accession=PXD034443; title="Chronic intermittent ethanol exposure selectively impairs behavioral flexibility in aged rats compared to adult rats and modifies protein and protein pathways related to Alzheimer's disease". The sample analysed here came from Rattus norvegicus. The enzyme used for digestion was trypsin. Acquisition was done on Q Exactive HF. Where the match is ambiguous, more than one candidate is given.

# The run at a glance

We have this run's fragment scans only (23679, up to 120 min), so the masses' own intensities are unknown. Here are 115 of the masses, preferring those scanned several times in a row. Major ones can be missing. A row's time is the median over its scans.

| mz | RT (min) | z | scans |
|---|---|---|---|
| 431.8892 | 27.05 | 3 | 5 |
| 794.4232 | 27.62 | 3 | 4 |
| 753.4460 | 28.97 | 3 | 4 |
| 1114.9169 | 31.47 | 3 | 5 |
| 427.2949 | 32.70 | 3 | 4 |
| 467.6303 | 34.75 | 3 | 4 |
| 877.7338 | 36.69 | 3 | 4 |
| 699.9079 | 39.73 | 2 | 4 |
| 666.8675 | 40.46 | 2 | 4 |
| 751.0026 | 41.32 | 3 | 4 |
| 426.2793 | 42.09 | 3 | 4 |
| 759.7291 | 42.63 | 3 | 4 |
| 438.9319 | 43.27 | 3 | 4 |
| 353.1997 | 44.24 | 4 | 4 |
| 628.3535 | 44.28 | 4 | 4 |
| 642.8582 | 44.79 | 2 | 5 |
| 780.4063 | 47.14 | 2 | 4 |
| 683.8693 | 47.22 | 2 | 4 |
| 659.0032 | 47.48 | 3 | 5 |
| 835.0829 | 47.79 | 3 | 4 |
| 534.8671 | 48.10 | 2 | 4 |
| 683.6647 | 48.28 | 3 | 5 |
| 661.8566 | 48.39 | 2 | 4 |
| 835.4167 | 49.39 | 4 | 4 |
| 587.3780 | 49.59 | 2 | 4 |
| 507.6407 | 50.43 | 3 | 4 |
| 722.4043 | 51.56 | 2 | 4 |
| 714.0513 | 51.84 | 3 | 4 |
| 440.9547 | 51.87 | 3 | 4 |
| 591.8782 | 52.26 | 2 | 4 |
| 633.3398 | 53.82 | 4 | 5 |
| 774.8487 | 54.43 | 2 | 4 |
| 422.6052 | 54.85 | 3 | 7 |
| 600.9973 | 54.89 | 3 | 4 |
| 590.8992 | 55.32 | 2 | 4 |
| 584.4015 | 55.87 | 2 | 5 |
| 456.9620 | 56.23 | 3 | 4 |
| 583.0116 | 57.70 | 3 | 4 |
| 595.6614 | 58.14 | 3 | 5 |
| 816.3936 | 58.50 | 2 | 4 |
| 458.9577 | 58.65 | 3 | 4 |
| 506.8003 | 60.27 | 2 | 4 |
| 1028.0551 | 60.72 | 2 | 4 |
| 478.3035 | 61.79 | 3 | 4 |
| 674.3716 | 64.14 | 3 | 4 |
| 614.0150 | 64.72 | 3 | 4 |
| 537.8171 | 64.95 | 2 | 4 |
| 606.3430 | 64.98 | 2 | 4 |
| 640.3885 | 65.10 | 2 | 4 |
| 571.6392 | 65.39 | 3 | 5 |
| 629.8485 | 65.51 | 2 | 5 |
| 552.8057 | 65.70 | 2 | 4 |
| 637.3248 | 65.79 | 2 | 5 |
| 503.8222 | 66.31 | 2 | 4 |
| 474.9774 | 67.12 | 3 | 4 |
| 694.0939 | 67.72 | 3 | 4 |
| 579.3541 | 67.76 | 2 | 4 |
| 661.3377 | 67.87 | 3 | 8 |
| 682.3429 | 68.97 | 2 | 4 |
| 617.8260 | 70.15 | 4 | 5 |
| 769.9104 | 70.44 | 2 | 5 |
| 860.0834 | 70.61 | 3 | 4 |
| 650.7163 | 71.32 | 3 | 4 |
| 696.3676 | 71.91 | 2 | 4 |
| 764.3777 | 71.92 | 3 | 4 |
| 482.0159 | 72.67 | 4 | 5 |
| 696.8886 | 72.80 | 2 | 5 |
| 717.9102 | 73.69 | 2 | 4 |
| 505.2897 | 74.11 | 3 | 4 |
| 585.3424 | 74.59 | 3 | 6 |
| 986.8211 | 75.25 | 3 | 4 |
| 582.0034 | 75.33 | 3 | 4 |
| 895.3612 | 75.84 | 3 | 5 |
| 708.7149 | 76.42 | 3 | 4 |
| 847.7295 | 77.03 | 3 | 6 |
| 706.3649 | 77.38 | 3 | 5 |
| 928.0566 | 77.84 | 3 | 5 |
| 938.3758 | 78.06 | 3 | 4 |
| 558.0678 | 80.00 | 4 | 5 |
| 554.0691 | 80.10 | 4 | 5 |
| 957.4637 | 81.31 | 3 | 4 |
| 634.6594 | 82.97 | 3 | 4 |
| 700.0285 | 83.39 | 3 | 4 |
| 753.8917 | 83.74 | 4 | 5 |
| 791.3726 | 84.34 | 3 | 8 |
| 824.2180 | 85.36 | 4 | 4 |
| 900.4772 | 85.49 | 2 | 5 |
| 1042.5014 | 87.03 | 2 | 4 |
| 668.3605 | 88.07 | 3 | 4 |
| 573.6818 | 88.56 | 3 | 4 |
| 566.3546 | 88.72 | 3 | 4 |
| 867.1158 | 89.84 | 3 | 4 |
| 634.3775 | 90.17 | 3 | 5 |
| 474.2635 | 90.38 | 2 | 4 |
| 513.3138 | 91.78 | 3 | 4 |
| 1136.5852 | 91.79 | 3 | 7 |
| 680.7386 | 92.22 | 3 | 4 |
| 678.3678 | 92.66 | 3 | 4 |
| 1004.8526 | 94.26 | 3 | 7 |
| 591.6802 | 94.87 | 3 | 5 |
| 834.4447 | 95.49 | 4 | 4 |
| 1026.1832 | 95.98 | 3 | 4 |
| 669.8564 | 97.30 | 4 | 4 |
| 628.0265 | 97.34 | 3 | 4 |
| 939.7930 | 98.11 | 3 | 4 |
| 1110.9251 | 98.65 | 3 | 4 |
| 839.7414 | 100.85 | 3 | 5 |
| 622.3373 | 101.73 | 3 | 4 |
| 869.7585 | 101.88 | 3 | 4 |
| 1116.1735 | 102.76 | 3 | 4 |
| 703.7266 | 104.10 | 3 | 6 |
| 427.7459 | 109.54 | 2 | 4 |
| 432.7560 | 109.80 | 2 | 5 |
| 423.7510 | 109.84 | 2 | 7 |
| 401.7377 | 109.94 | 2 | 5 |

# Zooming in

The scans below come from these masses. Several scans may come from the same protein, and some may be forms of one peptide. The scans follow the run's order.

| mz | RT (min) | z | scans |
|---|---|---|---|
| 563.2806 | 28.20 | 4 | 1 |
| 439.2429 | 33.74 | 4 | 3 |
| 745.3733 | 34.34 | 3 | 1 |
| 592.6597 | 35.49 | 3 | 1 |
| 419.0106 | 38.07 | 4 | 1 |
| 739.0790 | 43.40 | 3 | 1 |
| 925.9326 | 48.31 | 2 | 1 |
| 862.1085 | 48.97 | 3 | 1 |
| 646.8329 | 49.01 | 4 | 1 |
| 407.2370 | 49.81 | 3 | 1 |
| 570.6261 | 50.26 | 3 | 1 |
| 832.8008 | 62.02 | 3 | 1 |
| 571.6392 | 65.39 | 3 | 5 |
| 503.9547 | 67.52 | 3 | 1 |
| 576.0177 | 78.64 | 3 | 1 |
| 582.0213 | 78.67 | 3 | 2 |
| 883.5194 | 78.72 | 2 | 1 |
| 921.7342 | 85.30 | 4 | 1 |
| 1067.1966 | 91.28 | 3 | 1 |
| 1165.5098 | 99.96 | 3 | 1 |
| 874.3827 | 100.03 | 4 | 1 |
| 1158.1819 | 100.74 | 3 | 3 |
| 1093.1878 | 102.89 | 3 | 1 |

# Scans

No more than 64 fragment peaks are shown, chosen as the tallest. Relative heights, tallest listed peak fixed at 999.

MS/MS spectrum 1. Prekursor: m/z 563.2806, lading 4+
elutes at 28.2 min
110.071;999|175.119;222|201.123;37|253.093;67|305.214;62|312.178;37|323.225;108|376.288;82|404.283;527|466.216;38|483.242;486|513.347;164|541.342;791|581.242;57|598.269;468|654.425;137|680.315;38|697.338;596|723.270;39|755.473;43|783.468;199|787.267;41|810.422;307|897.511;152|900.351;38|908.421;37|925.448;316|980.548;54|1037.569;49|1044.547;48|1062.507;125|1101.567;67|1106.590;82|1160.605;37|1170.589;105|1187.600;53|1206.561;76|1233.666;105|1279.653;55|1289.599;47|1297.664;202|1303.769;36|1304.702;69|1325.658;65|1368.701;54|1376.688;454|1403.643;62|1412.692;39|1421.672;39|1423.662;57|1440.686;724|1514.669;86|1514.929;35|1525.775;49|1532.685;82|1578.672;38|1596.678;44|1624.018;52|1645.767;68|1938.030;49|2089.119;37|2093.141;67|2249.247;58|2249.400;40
Annotation: {"imm. H": 110.071, "y1": 175.119, "internal HD": 253.093, "cleaved tag": 305.214, "y2": 312.178, "a1": 376.288, "b1": 404.283, "y4-NH3": 466.216, "y4": 483.242, "a2": 513.347, "b2": 541.342, "y5-NH3": 581.242, "y5": 598.269, "b3": 654.425, "y6-NH3": 680.315, "y6": 697.338, "a4": 755.473, "b4": 783.468, "y7": 810.422, "b5": 897.511, "y8-NH3": 908.421, "y8": 925.448, "b6-CH4SO": 980.548, "b7-CH4SO": 1037.569, "b6": 1044.547, "y9": 1062.507, "b7": 1101.567, "b8-H2O": 1170.589, "y11": 1206.561, "y12-CH4SO": 1289.599, "a9": 1297.664, "b9": 1325.658, "b10-CH4SO": 1376.688, "y13-CH4SO": 1403.643, "a10": 1412.692, "b10-NH3": 1423.662, "b10": 1440.686, "y14-CH4SO": 1532.685, "y14-H2O": 1578.672, "y14": 1596.678, "y15-CH4SO": 1645.767}
Match: [+304.2071]-VHLENM[+15.9949]GSHDIVDGNHR (99%)
Source protein: Spectrin beta chain (Sptbn1, A6JQC5)

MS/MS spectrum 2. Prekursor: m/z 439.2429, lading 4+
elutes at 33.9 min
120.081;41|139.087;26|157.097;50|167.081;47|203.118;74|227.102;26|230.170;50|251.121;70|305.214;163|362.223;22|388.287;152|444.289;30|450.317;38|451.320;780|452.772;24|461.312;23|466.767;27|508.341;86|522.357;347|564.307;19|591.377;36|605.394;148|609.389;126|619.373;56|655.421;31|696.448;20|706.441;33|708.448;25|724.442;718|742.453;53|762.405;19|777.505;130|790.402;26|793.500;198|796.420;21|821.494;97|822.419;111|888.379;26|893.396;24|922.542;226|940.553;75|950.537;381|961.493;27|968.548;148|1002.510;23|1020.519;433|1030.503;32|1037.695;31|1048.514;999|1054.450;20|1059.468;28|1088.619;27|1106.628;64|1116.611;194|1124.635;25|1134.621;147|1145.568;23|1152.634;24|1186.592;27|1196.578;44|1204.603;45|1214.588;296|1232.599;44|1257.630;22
Annotation: {"internal PE": 227.102, "cleaved tag": 305.214, "y1": 451.320, "b1": 461.312, "y6^2+": 466.767, "y2": 522.357, "y3-H2O": 591.377, "y3": 609.389, "b3": 655.421, "y4": 706.441, "b4-H3PO4": 724.442, "b5-H3PO4": 821.494, "b4": 822.419, "b6-H3PO4": 950.537, "a6": 1020.519, "b6-H2O": 1030.503, "b6": 1048.514, "b8-H3PO4": 1134.621, "b7": 1145.568, "y8": 1196.578, "a8": 1204.603, "b8-H2O": 1214.588, "b8": 1232.599}
Match: [+304.2071]-RPPS[+79.9663]PEPSAK[+304.2071] (98%)
Source protein: Spectrin beta chain (Sptbn1, A6JQC5)

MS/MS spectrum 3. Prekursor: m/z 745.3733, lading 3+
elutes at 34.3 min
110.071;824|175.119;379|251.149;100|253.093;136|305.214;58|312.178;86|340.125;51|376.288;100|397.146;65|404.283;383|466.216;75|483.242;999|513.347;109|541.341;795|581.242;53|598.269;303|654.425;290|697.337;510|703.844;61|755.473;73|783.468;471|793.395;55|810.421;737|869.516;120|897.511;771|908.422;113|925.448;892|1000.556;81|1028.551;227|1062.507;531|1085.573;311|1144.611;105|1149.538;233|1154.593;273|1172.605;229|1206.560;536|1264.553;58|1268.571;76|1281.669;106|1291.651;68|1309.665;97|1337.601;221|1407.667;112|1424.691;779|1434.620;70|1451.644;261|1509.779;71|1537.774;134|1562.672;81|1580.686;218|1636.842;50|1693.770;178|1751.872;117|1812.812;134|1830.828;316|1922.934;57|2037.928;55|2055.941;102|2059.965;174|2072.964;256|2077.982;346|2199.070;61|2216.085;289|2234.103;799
Relative to scan 1, the neutral mass is about 16.00 Da lighter. Shared peaks include that scan's y2, y4, y5, y6, y7, y8, y9 and y11. Shifted by that mass: scan 1's b6 to 1028.551, b7 to 1085.573, b9 to 1309.665, b10 to 1424.691, y14 to 1580.686.
Annotation: {"imm. H": 110.071, "y1": 175.119, "internal HL": 251.149, "internal HD": 253.093, "cleaved tag": 305.214, "y2": 312.178, "internal SHD": 340.125, "a1": 376.288, "internal GSHD": 397.146, "b1": 404.283, "y4-NH3": 466.216, "y4": 483.242, "a2": 513.347, "b2": 541.341, "y5-NH3": 581.242, "y5": 598.269, "b3": 654.425, "y6": 697.337, "b10-H2O^2+": 703.844, "a4": 755.473, "b4": 783.468, "y7-NH3": 793.395, "y7": 810.421, "a5": 869.516, "b5": 897.511, "y8-NH3": 908.422, "y8": 925.448, "a6": 1000.556, "b6": 1028.551, "y9": 1062.507, "b7": 1085.573, "a8": 1144.611, "y10": 1149.538, "b8-H2O": 1154.593, "b8": 1172.605, "y11": 1206.560, "a9": 1281.669, "b9-H2O": 1291.651, "b9": 1309.665, "y12": 1337.601, "b10-NH3": 1407.667, "b10": 1424.691, "y13-NH3": 1434.620, "y13": 1451.644, "a11": 1509.779, "b11": 1537.774, "y14-H2O": 1562.672, "y14": 1580.686, "b12": 1636.842, "y15": 1693.770, "b13": 1751.872, "y16-H2O": 1812.812, "y16": 1830.828, "b15": 1922.934, "p": 2234.103}
Match: [+304.2071]-VHLENMGSHDIVDGNHR (99%)
Source protein: Spectrin beta chain (Sptbn1, A6JQC5)

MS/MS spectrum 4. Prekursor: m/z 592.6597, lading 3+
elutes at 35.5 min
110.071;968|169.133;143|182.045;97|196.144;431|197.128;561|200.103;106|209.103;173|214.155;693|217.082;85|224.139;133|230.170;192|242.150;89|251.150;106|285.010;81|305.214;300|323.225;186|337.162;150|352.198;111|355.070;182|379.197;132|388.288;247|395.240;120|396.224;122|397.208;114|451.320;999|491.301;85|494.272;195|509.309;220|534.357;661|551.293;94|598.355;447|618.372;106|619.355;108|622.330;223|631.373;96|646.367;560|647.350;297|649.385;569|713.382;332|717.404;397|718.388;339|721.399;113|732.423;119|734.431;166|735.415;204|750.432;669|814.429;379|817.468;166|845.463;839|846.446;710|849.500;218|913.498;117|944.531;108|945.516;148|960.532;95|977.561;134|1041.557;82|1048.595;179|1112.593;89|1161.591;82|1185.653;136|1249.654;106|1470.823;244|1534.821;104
Annotation: {"imm. H": 110.071, "internal AQ": 200.103, "internal HA": 209.103, "a2": 214.155, "internal TD": 217.082, "b2-H2O": 224.139, "b2": 242.150, "internal LH": 251.150, "cleaved tag": 305.214, "internal HAQ": 337.162, "internal TLH": 352.198, "b4-H2O": 396.224, "b4-NH3": 397.208, "y1": 451.320, "b5-H2O": 509.309, "y2-CH4SO": 534.357, "y2": 598.355, "b6-H2O": 646.367, "b6-NH3": 647.350, "y3-CH4SO": 649.385, "y3": 713.382, "b7-H2O": 717.404, "b7-NH3": 718.388, "b7": 735.415, "y4-CH4SO": 750.432, "y4": 814.429, "b8-H2O": 845.463, "b8-NH3": 846.446, "y5-CH4SO": 849.500, "y5": 913.498, "b9-H2O": 944.531, "b9-NH3": 945.516, "y6-CH4SO": 977.561, "y6": 1041.557, "y7-CH4SO": 1048.595, "y7": 1112.593, "b11-NH3": 1161.591, "y8-CH4SO": 1185.653, "y8": 1249.654, "y11-CH4SO": 1470.823, "y11": 1534.821}
Match: QIATLHAQVTDM[+15.9949]K[+304.2071] (99%)
Source protein: Myosin-9 (Myh9, Q62812)

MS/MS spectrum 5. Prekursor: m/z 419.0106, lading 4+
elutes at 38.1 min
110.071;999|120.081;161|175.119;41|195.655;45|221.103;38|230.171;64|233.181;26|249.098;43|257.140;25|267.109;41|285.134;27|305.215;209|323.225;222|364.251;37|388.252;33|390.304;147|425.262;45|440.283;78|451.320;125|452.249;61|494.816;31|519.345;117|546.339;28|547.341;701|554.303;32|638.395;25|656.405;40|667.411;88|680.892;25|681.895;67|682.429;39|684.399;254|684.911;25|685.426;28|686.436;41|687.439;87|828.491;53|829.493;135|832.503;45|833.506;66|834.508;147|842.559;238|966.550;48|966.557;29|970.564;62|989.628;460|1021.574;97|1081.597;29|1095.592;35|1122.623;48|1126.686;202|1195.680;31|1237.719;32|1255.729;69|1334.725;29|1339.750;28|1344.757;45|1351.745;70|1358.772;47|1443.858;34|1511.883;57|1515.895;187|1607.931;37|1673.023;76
Annotation: -
Match: unassigned

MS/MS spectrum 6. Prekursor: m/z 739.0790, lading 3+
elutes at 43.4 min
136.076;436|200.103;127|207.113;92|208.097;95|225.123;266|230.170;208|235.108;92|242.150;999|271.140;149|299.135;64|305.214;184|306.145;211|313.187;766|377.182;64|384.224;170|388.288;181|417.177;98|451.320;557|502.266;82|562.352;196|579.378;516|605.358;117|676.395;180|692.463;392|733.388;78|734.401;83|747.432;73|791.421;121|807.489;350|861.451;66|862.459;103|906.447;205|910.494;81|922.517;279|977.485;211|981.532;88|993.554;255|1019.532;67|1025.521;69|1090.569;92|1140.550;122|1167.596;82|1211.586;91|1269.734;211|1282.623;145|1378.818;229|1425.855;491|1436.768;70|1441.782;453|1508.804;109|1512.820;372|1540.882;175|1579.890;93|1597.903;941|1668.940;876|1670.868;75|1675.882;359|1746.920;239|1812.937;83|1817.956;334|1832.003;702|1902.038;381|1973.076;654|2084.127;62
Annotation: {"imm. Y": 136.076, "internal QA": 200.103, "internal AY-CO": 207.113, "b2-NH3": 225.123, "internal AY": 235.108, "b2": 242.150, "internal QAA": 271.140, "cleaved tag": 305.214, "internal AAY": 306.145, "b3": 313.187, "internal AAYA": 377.182, "b4": 384.224, "y1": 451.320, "y2-NH3": 562.352, "y2": 579.378, "internal GDK[+304.2071]": 605.358, "internal AGDK[+304.2071]": 676.395, "y3": 692.463, "internal DK[+304.2071]AD": 734.401, "y4": 807.489, "y5": 922.517, "y6": 993.554, "y7": 1425.855, "y8": 1540.882, "y9-H2O": 1579.890, "y9": 1597.903, "y10": 1668.940, "y11": 1832.003, "y14-H2O": 2084.127}
Match: LQAAYAGDK[+304.2071]ADDIQK[+304.2071] (99%)
Source protein: Spectrin beta chain (Sptbn1, A6JQC5)

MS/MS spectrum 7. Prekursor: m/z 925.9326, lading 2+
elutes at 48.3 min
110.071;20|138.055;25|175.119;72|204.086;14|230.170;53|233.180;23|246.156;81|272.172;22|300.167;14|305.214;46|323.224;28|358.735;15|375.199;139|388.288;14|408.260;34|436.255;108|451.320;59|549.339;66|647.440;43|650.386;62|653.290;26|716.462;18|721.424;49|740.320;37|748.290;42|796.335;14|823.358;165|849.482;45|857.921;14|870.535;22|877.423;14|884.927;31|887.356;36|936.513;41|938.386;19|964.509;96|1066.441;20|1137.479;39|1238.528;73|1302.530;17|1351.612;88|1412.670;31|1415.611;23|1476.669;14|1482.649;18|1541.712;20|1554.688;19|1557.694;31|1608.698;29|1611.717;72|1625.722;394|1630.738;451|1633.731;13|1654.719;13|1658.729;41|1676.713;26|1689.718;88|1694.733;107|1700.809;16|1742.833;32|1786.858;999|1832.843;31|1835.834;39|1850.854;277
Annotation: {"y1": 175.119, "y2": 246.156, "cleaved tag": 305.214, "y3": 375.199, "a1": 408.260, "b1": 436.255, "b2": 549.339, "b3": 650.386, "y5": 653.290, "b4": 721.424, "y6": 740.320, "y7-CH4SO": 823.358, "b5": 849.482, "y7": 887.356, "a6": 936.513, "y8-CH4SO": 938.386, "b6": 964.509, "y9-CH4SO": 1066.441, "y10-CH4SO": 1137.479, "y11-CH4SO": 1238.528, "y11": 1302.530, "y12-CH4SO": 1351.612, "b10-CH4SO": 1412.670, "y12": 1415.611, "b10": 1476.669, "b11-CH4SO": 1541.712, "b12-H2O": 1658.729, "p": 1850.854}
Match: [+304.2071]-MLTAQDM[+15.9949]SYDEAR (99%)
Source protein: Spectrin beta chain (Sptbn1, A6JQC5)

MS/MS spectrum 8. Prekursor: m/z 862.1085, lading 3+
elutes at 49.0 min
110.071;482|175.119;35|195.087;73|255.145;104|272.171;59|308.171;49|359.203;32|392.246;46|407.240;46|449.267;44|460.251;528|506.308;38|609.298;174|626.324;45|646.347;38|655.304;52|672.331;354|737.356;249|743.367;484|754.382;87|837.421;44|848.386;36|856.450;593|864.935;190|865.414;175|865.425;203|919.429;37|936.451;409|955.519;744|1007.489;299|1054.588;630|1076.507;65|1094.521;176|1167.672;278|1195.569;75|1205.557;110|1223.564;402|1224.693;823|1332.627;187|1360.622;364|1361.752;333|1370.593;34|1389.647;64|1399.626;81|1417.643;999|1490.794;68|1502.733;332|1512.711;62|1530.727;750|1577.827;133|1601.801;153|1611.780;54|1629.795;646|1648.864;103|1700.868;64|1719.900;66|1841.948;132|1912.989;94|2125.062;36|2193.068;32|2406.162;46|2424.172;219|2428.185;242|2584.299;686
Annotation: {"imm. H": 110.071, "y1": 175.119, "internal HG": 195.087, "y2-NH3": 255.145, "y2": 272.171, "internal HGL": 308.171, "y3": 359.203, "b1": 392.246, "internal HGLV": 407.240, "b2": 449.267, "y4": 460.251, "b3": 609.298, "y6-NH3": 655.304, "y6": 672.331, "b4": 737.356, "y7": 743.367, "a5": 837.421, "b5-NH3": 848.386, "y8": 856.450, "b14^2+": 864.935, "b5": 865.414, "b6-NH3": 919.429, "b6": 936.451, "y9": 955.519, "b7": 1007.489, "y10": 1054.588, "b8-H2O": 1076.507, "b8": 1094.521, "y11": 1167.672, "a9": 1195.569, "b9-H2O": 1205.557, "b9": 1223.564, "y12": 1224.693, "a10": 1332.627, "b10": 1360.622, "y13": 1361.752, "a11": 1389.647, "b11-H2O": 1399.626, "b11": 1417.643, "y14": 1490.794, "a12": 1502.733, "b12-H2O": 1512.711, "b12": 1530.727, "y15": 1577.827, "a13": 1601.801, "b13-H2O": 1611.780, "b13": 1629.795, "y16": 1648.864, "y17": 1719.900, "b15": 1841.948, "b16": 1912.989, "b18": 2125.062, "y21": 2193.068, "p": 2584.299}
Match: [+304.2071]-SGC[+57.0215]QQAASEHGLVVIAPDTSPR (99%)
Source protein: S-formylglutathione hydrolase (Esd, B0BNE5)

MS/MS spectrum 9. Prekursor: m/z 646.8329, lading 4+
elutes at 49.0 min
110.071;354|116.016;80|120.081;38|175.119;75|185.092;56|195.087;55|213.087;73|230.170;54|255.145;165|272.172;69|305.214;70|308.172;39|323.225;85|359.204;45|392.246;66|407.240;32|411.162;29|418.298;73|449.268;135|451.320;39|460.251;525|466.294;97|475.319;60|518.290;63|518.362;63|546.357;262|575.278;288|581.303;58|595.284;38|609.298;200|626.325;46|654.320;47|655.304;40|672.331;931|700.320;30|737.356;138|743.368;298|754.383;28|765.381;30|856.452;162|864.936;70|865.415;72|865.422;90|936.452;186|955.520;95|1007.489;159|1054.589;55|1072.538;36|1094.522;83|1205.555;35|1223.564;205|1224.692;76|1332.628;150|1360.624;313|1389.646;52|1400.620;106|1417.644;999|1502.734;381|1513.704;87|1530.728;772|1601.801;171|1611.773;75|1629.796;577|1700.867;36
Same neutral mass as scan 8, at another charge and at about the same time. The peaks in common include scan 8's y3, y4, y6, y7, y8, y9, y10 and y12.
Annotation: {"imm. H": 110.071, "y1": 175.119, "internal SP": 185.092, "internal HG": 195.087, "internal PD": 213.087, "y2-NH3": 255.145, "y2": 272.172, "cleaved tag": 305.214, "internal HGL": 308.172, "y3": 359.204, "b1": 392.246, "internal HGLV": 407.240, "internal SEHG": 411.162, "b2": 449.268, "y4": 460.251, "y5": 575.278, "a3": 581.303, "b3": 609.298, "y6-H2O": 654.320, "y6-NH3": 655.304, "y6": 672.331, "b11-H2O^2+": 700.320, "b4": 737.356, "y7": 743.368, "y8": 856.452, "b14^2+": 864.936, "b5": 865.415, "b6": 936.452, "y9": 955.520, "b7": 1007.489, "y10": 1054.589, "b8": 1094.522, "b9-H2O": 1205.555, "b9": 1223.564, "y12": 1224.692, "a10": 1332.628, "b10": 1360.624, "a11": 1389.646, "b11-NH3": 1400.620, "b11": 1417.644, "a12": 1502.734, "b12-NH3": 1513.704, "b12": 1530.728, "a13": 1601.801, "b13-H2O": 1611.773, "b13": 1629.796}
Match: [+304.2071]-SGC[+57.0215]QQAASEHGLVVIAPDTSPR (99%)
Source protein: S-formylglutathione hydrolase (Esd, B0BNE5)

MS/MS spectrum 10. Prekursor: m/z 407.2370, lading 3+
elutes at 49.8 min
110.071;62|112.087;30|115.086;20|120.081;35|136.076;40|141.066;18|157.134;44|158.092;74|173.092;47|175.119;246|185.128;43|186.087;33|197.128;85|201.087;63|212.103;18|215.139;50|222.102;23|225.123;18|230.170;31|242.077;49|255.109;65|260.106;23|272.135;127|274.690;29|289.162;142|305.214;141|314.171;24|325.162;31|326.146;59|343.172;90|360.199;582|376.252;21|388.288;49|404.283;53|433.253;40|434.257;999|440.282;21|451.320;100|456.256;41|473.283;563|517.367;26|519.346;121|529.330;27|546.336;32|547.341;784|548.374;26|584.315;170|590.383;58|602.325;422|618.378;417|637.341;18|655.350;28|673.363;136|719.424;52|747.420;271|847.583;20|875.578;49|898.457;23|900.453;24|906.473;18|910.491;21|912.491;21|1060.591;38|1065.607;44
Annotation: {"imm. R-NH3": 112.087, "internal LA-CO": 157.134, "y1-NH3": 158.092, "internal AE-CO": 173.092, "y1": 175.119, "internal LA": 185.128, "internal AN": 186.087, "internal AE": 201.087, "y6^3+": 225.123, "y2-NH3": 272.135, "y2": 289.162, "cleaved tag": 305.214, "internal LAE": 314.171, "y3-NH3": 343.172, "y3": 360.199, "b1": 434.257, "y4-NH3": 456.256, "y4": 473.283, "a2": 519.346, "b2-H2O": 529.330, "b2": 547.341, "y5-H2O": 584.315, "a3": 590.383, "y5": 602.325, "b3": 618.378, "y6-H2O": 655.350, "y6": 673.363, "a4": 719.424, "b4": 747.420}
Match: [+304.2071]-ELAELANR (99%)
Source protein: G protein-activated inward rectifier potassium channel 2 (Kcnj6, P48550)

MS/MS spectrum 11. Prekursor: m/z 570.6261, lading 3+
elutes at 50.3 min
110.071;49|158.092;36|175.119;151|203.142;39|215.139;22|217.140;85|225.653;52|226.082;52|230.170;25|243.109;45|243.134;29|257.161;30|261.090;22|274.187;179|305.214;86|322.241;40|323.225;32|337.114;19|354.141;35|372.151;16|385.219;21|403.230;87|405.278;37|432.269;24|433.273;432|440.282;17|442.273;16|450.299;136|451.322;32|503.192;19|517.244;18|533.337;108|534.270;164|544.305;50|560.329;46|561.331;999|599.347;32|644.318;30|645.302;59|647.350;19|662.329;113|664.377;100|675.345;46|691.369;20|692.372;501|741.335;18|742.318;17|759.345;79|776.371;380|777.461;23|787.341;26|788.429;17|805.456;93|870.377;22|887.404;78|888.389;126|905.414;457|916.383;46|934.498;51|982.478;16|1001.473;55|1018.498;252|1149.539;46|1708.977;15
Annotation: {"y1-NH3": 158.092, "y1": 175.119, "internal LE-CO": 215.139, "internal NQ": 243.109, "internal LE": 243.134, "y2-NH3": 257.161, "internal ME": 261.090, "y2": 274.187, "cleaved tag": 305.214, "internal ENQ-H2O": 354.141, "internal ENQ": 372.151, "y3-H2O": 385.219, "y3": 403.230, "a1": 405.278, "b1": 433.273, "internal ENQM": 503.192, "y4-NH3": 517.244, "a2": 533.337, "y4": 534.270, "b2-NH3": 544.305, "b2": 561.331, "y5-H2O": 644.318, "y5-NH3": 645.302, "y5": 662.329, "a3": 664.377, "b3-NH3": 675.345, "b3": 692.372, "y6-NH3": 759.345, "y6": 776.371, "a4": 777.461, "b4-NH3": 788.429, "b4": 805.456, "y7-H2O": 887.404, "y7-NH3": 888.389, "y7": 905.414, "b5": 934.498, "y8-NH3": 1001.473, "y8": 1018.498, "y9": 1149.539}
Match: [+304.2071]-QQMLENQMEVR (99%)
Source protein: Spectrin beta chain (Sptbn1, A6JQC5)

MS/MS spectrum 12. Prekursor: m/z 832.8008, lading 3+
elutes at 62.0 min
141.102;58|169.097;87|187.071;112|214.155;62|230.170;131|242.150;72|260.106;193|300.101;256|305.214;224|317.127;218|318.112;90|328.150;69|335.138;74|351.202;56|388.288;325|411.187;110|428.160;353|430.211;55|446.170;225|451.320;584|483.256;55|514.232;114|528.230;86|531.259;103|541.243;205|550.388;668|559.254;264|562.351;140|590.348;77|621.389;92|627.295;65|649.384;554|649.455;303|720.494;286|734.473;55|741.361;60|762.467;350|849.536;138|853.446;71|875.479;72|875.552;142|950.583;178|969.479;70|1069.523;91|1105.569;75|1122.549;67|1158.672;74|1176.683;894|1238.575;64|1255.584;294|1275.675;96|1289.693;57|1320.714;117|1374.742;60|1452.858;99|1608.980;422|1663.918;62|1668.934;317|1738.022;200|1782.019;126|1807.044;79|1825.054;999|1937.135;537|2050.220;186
Annotation: {"b2": 187.071, "internal QL-CO": 214.155, "internal QL": 242.150, "internal MQ": 260.106, "b3-H2O": 300.101, "cleaved tag": 305.214, "internal GMQ": 317.127, "b3": 318.112, "internal PET": 328.150, "b4-H2O": 428.160, "internal GMQL": 430.211, "b4": 446.170, "y1": 451.320, "internal PETEA": 528.230, "a5": 531.259, "b5-H2O": 541.243, "y2": 550.388, "b5": 559.254, "internal EK[+304.2071]": 562.351, "internal PETEAV": 627.295, "internal SEK[+304.2071]": 649.384, "y3": 649.455, "y4": 720.494, "b7-H2O": 741.361, "internal ISEK[+304.2071]": 762.467, "y5": 849.536, "y6": 950.583, "y8-H2O": 1158.672, "y8": 1176.683, "b9": 1320.714, "y9": 1608.980, "y10": 1738.022, "y11-H2O": 1807.044, "y11": 1825.054}
Match: EGMQLISEK[+304.2071]PETEAVVK[+304.2071] (99%)
Source protein: Spectrin beta chain (Sptbn1, A6JQC5)

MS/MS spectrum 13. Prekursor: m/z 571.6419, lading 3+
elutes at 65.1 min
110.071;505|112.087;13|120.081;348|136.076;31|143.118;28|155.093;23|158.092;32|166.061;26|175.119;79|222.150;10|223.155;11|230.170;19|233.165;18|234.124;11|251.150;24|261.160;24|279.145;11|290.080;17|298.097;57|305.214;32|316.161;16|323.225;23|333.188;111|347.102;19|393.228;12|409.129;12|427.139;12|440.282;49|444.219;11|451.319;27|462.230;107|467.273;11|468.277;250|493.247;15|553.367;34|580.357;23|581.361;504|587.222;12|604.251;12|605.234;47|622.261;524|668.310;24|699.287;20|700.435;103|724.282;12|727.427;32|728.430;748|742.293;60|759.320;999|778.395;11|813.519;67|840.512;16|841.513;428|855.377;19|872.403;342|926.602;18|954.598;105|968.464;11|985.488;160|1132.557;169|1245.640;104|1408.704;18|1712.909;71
Annotation: {"imm. H": 110.071, "imm. R-NH3": 112.087, "imm. F": 120.081, "imm. Y": 136.076, "y1-NH3": 158.092, "y1": 175.119, "internal IH-CO": 223.155, "internal LF-CO": 233.165, "internal IH": 251.150, "internal LF": 261.160, "internal C[+57.0215]E": 290.080, "internal HC[+57.0215]": 298.097, "cleaved tag": 305.214, "y3-NH3": 316.161, "y3": 333.188, "internal C[+57.0215]EG": 347.102, "internal HC[+57.0215]E-H2O": 409.129, "internal HC[+57.0215]E": 427.139, "a1": 440.282, "y4-H2O": 444.219, "y4": 462.230, "b1": 468.277, "y8^2+": 493.247, "a2": 553.367, "b2": 581.361, "y5-H2O": 604.251, "y5-NH3": 605.234, "y5": 622.261, "a3": 700.435, "b3": 728.430, "y6-NH3": 742.293, "y6": 759.320, "a4": 813.519, "b4": 841.513, "y7-NH3": 855.377, "y7": 872.403, "a5": 926.602, "b5": 954.598, "y8-NH3": 968.464, "y8": 985.488, "y9": 1132.557, "y10": 1245.640, "p": 1712.909}
Match: [+304.2071]-YLFLIHC[+57.0215]EGTR (99%)
Source protein: 1-acyl-sn-glycerol-3-phosphate acyltransferase delta (Agpat4, Q924S1)

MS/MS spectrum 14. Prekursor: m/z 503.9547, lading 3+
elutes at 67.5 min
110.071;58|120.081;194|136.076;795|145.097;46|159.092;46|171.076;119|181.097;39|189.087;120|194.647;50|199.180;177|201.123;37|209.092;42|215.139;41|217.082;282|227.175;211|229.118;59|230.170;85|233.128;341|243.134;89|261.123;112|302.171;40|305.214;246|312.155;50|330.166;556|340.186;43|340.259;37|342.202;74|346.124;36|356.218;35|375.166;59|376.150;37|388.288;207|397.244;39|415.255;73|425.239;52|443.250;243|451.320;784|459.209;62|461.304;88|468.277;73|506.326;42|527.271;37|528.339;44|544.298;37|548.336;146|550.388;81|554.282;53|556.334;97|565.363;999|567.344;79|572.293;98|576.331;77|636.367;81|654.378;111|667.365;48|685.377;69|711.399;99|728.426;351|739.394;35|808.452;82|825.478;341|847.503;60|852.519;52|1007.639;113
Annotation: {"imm. Y": 136.076, "a2": 189.087, "internal LL-CO": 199.180, "internal DL-CO": 201.123, "internal LE-CO": 215.139, "b2": 217.082, "internal LL": 227.175, "internal DL": 229.118, "internal PY-CO": 233.128, "internal LE": 243.134, "internal PY": 261.123, "a3": 302.171, "cleaved tag": 305.214, "b3-H2O": 312.155, "b3": 330.166, "internal LEP": 340.186, "internal LLL": 340.259, "internal DLL": 342.202, "internal LLE": 356.218, "internal PYN": 375.166, "a4": 415.255, "b4-H2O": 425.239, "b4": 443.250, "y1": 451.320, "a5": 528.339, "y2-NH3": 548.336, "b5": 556.334, "y2": 565.363, "b6-H2O": 667.365, "b6": 685.377, "y3-NH3": 711.399, "y3": 728.426, "y4-NH3": 808.452, "y4": 825.478}
Match: TDLLLEPYNK[+304.2071] (99%)
Source protein: Myosin-9 (Myh9, Q62812)

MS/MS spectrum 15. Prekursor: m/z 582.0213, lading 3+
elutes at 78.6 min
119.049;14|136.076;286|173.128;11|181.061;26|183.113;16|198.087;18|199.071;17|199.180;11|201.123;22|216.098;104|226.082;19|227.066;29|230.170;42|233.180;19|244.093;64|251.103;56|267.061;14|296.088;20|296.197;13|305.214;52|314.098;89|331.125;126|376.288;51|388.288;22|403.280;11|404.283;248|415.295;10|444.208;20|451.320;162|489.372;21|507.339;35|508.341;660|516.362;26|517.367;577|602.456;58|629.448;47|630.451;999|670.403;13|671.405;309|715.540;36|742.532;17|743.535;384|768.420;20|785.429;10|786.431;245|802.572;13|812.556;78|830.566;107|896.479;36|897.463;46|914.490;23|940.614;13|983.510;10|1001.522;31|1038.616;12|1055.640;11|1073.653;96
Annotation: {"imm. Y": 136.076, "internal LS-CO": 173.128, "internal LS-H2O": 183.113, "internal SQ-H2O": 198.087, "internal LS": 201.123, "internal SQ": 216.098, "internal QD": 244.093, "cleaved tag": 305.214, "internal SQD": 331.125, "a1": 376.288, "b1": 404.283, "internal LSQD": 444.208, "y1": 451.320, "a2": 489.372, "y2": 508.341, "b2": 517.367, "a3": 602.456, "b3": 630.451, "y3": 671.405, "a4": 715.540, "b4": 743.535, "y4-H2O": 768.420, "y4": 786.431, "a5": 802.572, "b5-H2O": 812.556, "b5": 830.566, "y5-H2O": 896.479, "y5-NH3": 897.463, "y5": 914.490, "b6-H2O": 940.614, "y6-H2O": 983.510, "y6": 1001.522, "b7-H2O": 1055.640, "b7": 1073.653}
Match: [+304.2071]-VLLLSQDYGK[+304.2071] (99%)
Source protein: Spectrin beta chain (Sptbn1, A6JQC5)

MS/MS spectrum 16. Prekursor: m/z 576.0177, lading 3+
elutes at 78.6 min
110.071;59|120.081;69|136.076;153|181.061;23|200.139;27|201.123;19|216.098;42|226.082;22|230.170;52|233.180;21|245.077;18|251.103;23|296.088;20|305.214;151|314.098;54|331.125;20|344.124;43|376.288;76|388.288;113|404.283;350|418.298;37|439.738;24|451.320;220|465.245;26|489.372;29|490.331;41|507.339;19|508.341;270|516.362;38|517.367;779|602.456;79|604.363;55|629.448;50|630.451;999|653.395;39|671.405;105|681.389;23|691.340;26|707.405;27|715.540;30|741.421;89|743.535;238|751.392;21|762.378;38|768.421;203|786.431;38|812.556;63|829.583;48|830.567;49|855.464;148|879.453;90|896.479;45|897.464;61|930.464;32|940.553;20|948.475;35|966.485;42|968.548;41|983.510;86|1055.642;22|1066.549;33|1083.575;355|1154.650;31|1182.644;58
Against scan 15, the neutral mass is about 18.01 Da lighter. Shared peaks include scan 15's b1, b2, b3, b4, b5, y1, y2 and y3. Shifted by that mass: scan 15's b7 to 1055.642, y4 to 768.421, y5 to 896.479, y6 to 983.510.
Annotation: {"imm. Y": 136.076, "internal LS": 201.123, "internal SQ": 216.098, "internal QD[-18.0106]": 226.082, "cleaved tag": 305.214, "a1": 376.288, "b1": 404.283, "y5-H2O^2+": 439.738, "y1": 451.320, "a2": 489.372, "y2-H2O": 490.331, "y2": 508.341, "b2": 517.367, "a3": 602.456, "b3": 630.451, "y3-H2O": 653.395, "y3": 671.405, "a4": 715.540, "b4": 743.535, "y4-NH3": 751.392, "y4": 768.421, "b5-H2O": 812.556, "b5": 830.567, "y5-NH3": 879.453, "y5": 896.479, "y6-NH3": 966.485, "y6": 983.510, "b7": 1055.642}
Match: [+304.2071]-VLLLSQD[-18.0106]YGK[+304.2071] (90%)
Source protein: Spectrin beta chain (Sptbn1, A6JQC5)

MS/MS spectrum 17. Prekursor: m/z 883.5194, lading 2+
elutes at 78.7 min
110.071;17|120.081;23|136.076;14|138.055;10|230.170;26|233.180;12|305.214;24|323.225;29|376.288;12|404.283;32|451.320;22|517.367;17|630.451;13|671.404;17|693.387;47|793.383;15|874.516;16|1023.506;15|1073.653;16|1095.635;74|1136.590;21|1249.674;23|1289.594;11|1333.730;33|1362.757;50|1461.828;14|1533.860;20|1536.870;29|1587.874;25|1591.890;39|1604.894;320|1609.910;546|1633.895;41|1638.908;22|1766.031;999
Annotation: {"imm. Y": 136.076, "cleaved tag": 305.214, "a1": 376.288, "b1": 404.283, "y1": 451.320, "b2": 517.367, "b3": 630.451, "y3": 671.404, "p-H2O^2+": 874.516, "y6": 1023.506, "b7": 1095.635, "y7": 1136.590, "y8": 1249.674, "y9": 1362.757, "p": 1766.031}
Match: [+304.2071]-VLLLSQDYGK[+304.2071] with a sodium ion in place of a proton (+21.982 Da) (unlocalised) (40%); else other (60%)
Source protein: Spectrin beta chain (Sptbn1, A6JQC5), if the peptide is right

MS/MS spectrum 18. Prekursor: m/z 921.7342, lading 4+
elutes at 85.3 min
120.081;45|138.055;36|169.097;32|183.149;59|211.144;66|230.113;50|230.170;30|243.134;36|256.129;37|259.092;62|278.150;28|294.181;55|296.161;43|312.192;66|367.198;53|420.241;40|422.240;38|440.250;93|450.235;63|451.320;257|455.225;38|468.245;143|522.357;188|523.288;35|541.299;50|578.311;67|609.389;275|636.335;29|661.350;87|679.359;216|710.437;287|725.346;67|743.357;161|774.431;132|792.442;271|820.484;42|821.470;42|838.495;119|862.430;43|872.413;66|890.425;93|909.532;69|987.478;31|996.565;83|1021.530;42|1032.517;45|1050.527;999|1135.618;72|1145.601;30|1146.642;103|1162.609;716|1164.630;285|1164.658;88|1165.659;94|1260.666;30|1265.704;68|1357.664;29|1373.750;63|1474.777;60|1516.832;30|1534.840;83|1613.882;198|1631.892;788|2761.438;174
Annotation: {"imm. F": 120.081, "internal PA": 169.097, "internal IP-CO": 183.149, "internal IP": 211.144, "internal TQ": 230.113, "internal LE": 243.134, "internal PAS": 256.129, "internal EE": 259.092, "internal PPT-H2O": 278.150, "internal PLT-H2O": 294.181, "internal PPT": 296.161, "internal PLT": 312.192, "internal PPTA": 367.198, "b1": 420.241, "internal PLTQ": 440.250, "y1": 451.320, "internal PASAQ": 455.225, "internal PPTAT": 468.245, "y2": 522.357, "internal PLTQT": 541.299, "b3": 578.311, "y3": 609.389, "b4-H2O": 661.350, "b4": 679.359, "y4": 710.437, "b5-H2O": 774.431, "b5": 792.442, "y5-H2O": 820.484, "y5-NH3": 821.470, "y5": 838.495, "y6": 909.532, "y7": 996.565, "b7-H2O": 1032.517, "b7": 1050.527, "b8-H2O": 1145.601, "y9-H2O": 1146.642, "y9": 1164.658, "y9 isotope": 1165.659, "b9": 1260.666, "y10": 1265.704, "b10": 1373.750, "y13-H2O": 1516.832, "y13": 1534.840, "y14-H2O": 1613.882, "y14": 1631.892}
Match: [+304.2071]-DSATLEEIPLTQTSDFPPTATPASAQTSAK[+304.2071] (99%)
Source protein: Protocadherin 1 (Pcdh1, A0A8I5XVV3)

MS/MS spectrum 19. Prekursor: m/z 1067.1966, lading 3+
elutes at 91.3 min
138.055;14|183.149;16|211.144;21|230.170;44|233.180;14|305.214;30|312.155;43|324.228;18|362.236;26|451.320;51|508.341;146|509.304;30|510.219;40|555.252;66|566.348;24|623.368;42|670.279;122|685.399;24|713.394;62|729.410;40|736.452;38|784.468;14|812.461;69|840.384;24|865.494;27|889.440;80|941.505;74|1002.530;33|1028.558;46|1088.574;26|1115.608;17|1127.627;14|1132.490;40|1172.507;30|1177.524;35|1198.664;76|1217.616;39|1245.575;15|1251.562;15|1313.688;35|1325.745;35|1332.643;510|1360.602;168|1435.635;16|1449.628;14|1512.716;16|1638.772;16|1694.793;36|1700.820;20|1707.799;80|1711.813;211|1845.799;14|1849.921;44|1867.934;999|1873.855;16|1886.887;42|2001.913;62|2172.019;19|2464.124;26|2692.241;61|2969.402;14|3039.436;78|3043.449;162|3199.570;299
Annotation: {"cleaved tag": 305.214, "b1": 362.236, "y1": 451.320, "y2": 508.341, "b2": 509.304, "internal PRDAD": 555.252, "y3": 623.368, "internal PRDADD": 670.279, "a4": 685.399, "b4": 713.394, "y4": 736.452, "a5": 784.468, "b5": 812.461, "y5": 865.494, "b6": 941.505, "y6": 1028.558, "b7": 1088.574, "y7": 1127.627, "y8": 1198.664, "b8": 1217.616, "y9": 1313.688, "b9": 1332.643, "b12": 1700.820, "y14-H2O": 1849.921, "y14": 1867.934, "b14": 1886.887, "b15": 2001.913, "b17": 2172.019, "b19": 2464.124, "b21": 2692.241, "p": 3199.570}
Match: [+304.2071]-GFGFVEFEDPRDADDAVYELDGK[+304.2071] (99%)
Source protein: Serine/arginine-rich splicing factor 5 (Srsf5, Q09167)

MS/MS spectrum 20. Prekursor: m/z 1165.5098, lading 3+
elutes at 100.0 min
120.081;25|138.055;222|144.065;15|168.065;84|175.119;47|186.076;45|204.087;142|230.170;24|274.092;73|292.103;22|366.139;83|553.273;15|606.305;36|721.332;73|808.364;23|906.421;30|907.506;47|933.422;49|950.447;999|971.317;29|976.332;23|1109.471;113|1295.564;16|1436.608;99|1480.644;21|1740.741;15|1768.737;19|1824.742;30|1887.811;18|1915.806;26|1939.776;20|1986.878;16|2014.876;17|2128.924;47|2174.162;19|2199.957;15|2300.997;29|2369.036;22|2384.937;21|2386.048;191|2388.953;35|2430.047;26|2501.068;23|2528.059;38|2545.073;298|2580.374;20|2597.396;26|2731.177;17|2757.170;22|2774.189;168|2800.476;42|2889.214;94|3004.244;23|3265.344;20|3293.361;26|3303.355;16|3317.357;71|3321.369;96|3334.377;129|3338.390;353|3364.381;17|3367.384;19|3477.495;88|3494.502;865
Annotation: -
Match: not identified

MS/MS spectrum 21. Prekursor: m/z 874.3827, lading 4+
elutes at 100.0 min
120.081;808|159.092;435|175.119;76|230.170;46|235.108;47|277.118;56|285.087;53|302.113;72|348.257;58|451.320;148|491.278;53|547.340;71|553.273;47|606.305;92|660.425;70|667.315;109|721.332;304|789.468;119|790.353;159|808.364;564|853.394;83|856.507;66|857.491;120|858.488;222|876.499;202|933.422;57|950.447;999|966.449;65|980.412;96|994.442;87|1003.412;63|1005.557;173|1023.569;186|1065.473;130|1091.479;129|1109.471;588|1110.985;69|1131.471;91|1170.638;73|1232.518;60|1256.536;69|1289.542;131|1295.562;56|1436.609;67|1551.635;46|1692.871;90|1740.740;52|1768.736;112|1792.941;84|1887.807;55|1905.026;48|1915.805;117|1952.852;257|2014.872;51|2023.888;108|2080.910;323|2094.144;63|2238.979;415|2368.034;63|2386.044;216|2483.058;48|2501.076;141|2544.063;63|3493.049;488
Annotation: -
Match: none found

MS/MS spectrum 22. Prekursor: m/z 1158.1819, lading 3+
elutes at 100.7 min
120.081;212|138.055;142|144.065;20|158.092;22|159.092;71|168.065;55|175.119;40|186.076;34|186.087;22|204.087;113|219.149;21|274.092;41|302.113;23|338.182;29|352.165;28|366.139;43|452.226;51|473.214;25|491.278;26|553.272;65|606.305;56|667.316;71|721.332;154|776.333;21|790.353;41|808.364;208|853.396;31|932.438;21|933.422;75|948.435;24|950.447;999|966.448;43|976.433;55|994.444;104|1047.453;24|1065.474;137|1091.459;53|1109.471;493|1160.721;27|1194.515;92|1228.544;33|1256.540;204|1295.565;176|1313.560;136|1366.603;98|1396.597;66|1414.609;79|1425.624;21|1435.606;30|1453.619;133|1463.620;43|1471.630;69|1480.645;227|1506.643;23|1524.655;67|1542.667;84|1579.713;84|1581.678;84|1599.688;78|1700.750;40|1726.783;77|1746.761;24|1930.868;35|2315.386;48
Annotation: {"imm. F": 120.081, "y1-NH3": 158.092, "imm. W": 159.092, "y1": 175.119, "internal NA": 186.087, "internal WD": 302.113, "y2": 338.182, "internal GFF": 352.165, "y3": 452.226, "b2": 491.278, "y4": 553.272, "b3": 606.305, "y5": 667.316, "b4": 721.332, "internal PWNTNY": 776.333, "y13^2+": 790.353, "b5": 808.364, "y6": 853.396, "y7-H2O": 932.438, "y7-NH3": 933.422, "y7": 950.447, "a6": 966.448, "b6-H2O": 976.433, "b6": 994.444, "y8": 1065.474, "b7-H2O": 1091.459, "b7": 1109.471, "y9": 1194.515, "a8": 1228.544, "b8": 1256.540, "y10": 1295.565, "b9": 1313.560, "y11": 1366.603, "b10-H2O": 1396.597, "b10": 1414.609, "b11-H2O": 1453.619, "y12-NH3": 1463.620, "b11": 1471.630, "y12": 1480.645, "b12-H2O": 1524.655, "b12": 1542.667, "y13": 1579.713, "b13-H2O": 1581.678, "b13": 1599.688, "y14": 1726.783, "b14": 1746.761, "y16": 1930.868}
Match: [+304.2071]-GEDDSWDFGTGAGFFVNATEDPWNTNYR (99%)
Source protein: S-formylglutathione hydrolase (Esd, B0BNE5)

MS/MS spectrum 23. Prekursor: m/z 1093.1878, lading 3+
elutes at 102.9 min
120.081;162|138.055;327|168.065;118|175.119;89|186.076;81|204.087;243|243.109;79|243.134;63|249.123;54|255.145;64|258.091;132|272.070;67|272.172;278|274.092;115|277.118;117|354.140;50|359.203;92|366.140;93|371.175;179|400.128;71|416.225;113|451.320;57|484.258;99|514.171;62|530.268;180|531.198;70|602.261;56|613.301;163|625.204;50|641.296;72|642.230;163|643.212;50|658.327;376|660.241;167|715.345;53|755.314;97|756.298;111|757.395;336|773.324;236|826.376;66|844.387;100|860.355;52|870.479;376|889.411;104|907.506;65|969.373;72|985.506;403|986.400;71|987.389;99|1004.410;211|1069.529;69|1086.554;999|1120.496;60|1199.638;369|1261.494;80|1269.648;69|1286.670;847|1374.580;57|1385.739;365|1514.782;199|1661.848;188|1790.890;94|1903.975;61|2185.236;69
Annotation: {"imm. F": 120.081, "y1": 175.119, "internal QN": 243.109, "internal LE": 243.134, "internal EF-CO": 249.123, "y2-NH3": 255.145, "internal PC[+57.0215]": 258.091, "b2-H2O": 272.070, "y2": 272.172, "internal EF": 277.118, "y3": 359.203, "internal PC[+57.0215]I": 371.175, "b3-H2O": 400.128, "y4": 416.225, "internal PC[+57.0215]IL": 484.258, "b4-H2O": 514.171, "y5": 530.268, "internal C[+57.0215]QNQ": 531.198, "internal PC[+57.0215]ILE": 613.301, "y6-NH3": 641.296, "b5-H2O": 642.230, "b5-NH3": 643.212, "y6": 658.327, "b5": 660.241, "b6-H2O": 755.314, "b6-NH3": 756.298, "y7": 757.395, "b6": 773.324, "b7": 860.355, "y8": 870.479, "y9": 985.506, "b9-H2O": 986.400, "b9-NH3": 987.389, "b9": 1004.410, "y10-NH3": 1069.529, "y10": 1086.554, "y11": 1199.638, "b11": 1261.494, "y12-NH3": 1269.648, "y12": 1286.670, "b12": 1374.580, "y13": 1385.739, "y14": 1514.782, "y15": 1661.848, "y16": 1790.890, "y17": 1903.975}
Match: EC[+57.0215]QNQISGSPC[+57.0215]ILEFEVSITDLVQNGSPR (99%)
Source protein: Protocadherin 1 (Pcdh1, A0A8I5XVV3)

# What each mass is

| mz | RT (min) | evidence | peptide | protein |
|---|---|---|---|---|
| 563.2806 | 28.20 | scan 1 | [+304.2071]-VHLENM[+15.9949]GSHDIVDGNHR | Sptbn1 |
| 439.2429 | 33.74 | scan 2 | [+304.2071]-RPPS[+79.9663]PEPSAK[+304.2071] | Sptbn1 |
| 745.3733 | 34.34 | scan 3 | [+304.2071]-VHLENMGSHDIVDGNHR | Sptbn1 |
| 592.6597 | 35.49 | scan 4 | QIATLHAQVTDM[+15.9949]K[+304.2071] | Myh9 |
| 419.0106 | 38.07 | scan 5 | unlabelled | - |
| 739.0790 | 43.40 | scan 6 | LQAAYAGDK[+304.2071]ADDIQK[+304.2071] | Sptbn1 |
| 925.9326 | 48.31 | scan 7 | [+304.2071]-MLTAQDM[+15.9949]SYDEAR | Sptbn1 |
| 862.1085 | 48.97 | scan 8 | [+304.2071]-SGC[+57.0215]QQAASEHGLVVIAPDTSPR | Esd |
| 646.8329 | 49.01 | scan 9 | [+304.2071]-SGC[+57.0215]QQAASEHGLVVIAPDTSPR | Esd |
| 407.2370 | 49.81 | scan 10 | [+304.2071]-ELAELANR | Kcnj6 |
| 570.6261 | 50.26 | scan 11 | [+304.2071]-QQMLENQMEVR | Sptbn1 |
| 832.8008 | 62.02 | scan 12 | EGMQLISEK[+304.2071]PETEAVVK[+304.2071] | Sptbn1 |
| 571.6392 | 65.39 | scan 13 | [+304.2071]-YLFLIHC[+57.0215]EGTR | Agpat4 |
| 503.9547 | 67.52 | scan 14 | TDLLLEPYNK[+304.2071] | Myh9 |
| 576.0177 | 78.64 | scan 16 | [+304.2071]-VLLLSQD[-18.0106]YGK[+304.2071] | Sptbn1 |
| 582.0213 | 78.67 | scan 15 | [+304.2071]-VLLLSQDYGK[+304.2071] | Sptbn1 |
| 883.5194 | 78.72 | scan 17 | [+304.2071]-VLLLSQDYGK[+304.2071] with a sodium ion in place of a proton (+21.982 Da); the site is not settled (only a guess) | Sptbn1, if the peptide is right |
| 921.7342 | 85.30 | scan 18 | [+304.2071]-DSATLEEIPLTQTSDFPPTATPASAQTSAK[+304.2071] | Pcdh1 |
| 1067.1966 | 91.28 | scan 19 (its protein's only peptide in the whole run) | [+304.2071]-GFGFVEFEDPRDADDAVYELDGK[+304.2071] | Srsf5 (rests on one peptide) |
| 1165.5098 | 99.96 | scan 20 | unlabelled | - |
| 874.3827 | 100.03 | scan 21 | unlabelled | - |
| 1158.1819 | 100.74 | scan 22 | [+304.2071]-GEDDSWDFGTGAGFFVNATEDPWNTNYR | Esd |
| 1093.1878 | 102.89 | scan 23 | EC[+57.0215]QNQISGSPC[+57.0215]ILEFEVSITDLVQNGSPR | Pcdh1 |

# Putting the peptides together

- Scans 1, 2, 3, 6, 7, 11, 12, 15 and 16: 7 peptides of Spectrin beta chain (Sptbn1, A6JQC5). These scans cover residues 128-144, 549-558, 1295-1307, 1336-1352, 1422-1432, 1870-1884 and 2099-2108 of its 2363 residues. Scan 17 may belong here too.
- Scans 4 and 14: 2 peptides of Myosin-9 (Myh9, Q62812). These scans cover residues 290-299 and 1359-1371 of its 1961 residues.
- Scans 8, 9 and 22: 2 peptides of S-formylglutathione hydrolase (Esd, B0BNE5). These scans cover residues 65-86 and 92-119 of its 282 residues.
- Scans 18 and 23: 2 peptides of Protocadherin 1 (Pcdh1, A0A8I5XVV3). These scans cover residues 115-143 and 1197-1226 of its 1231 residues.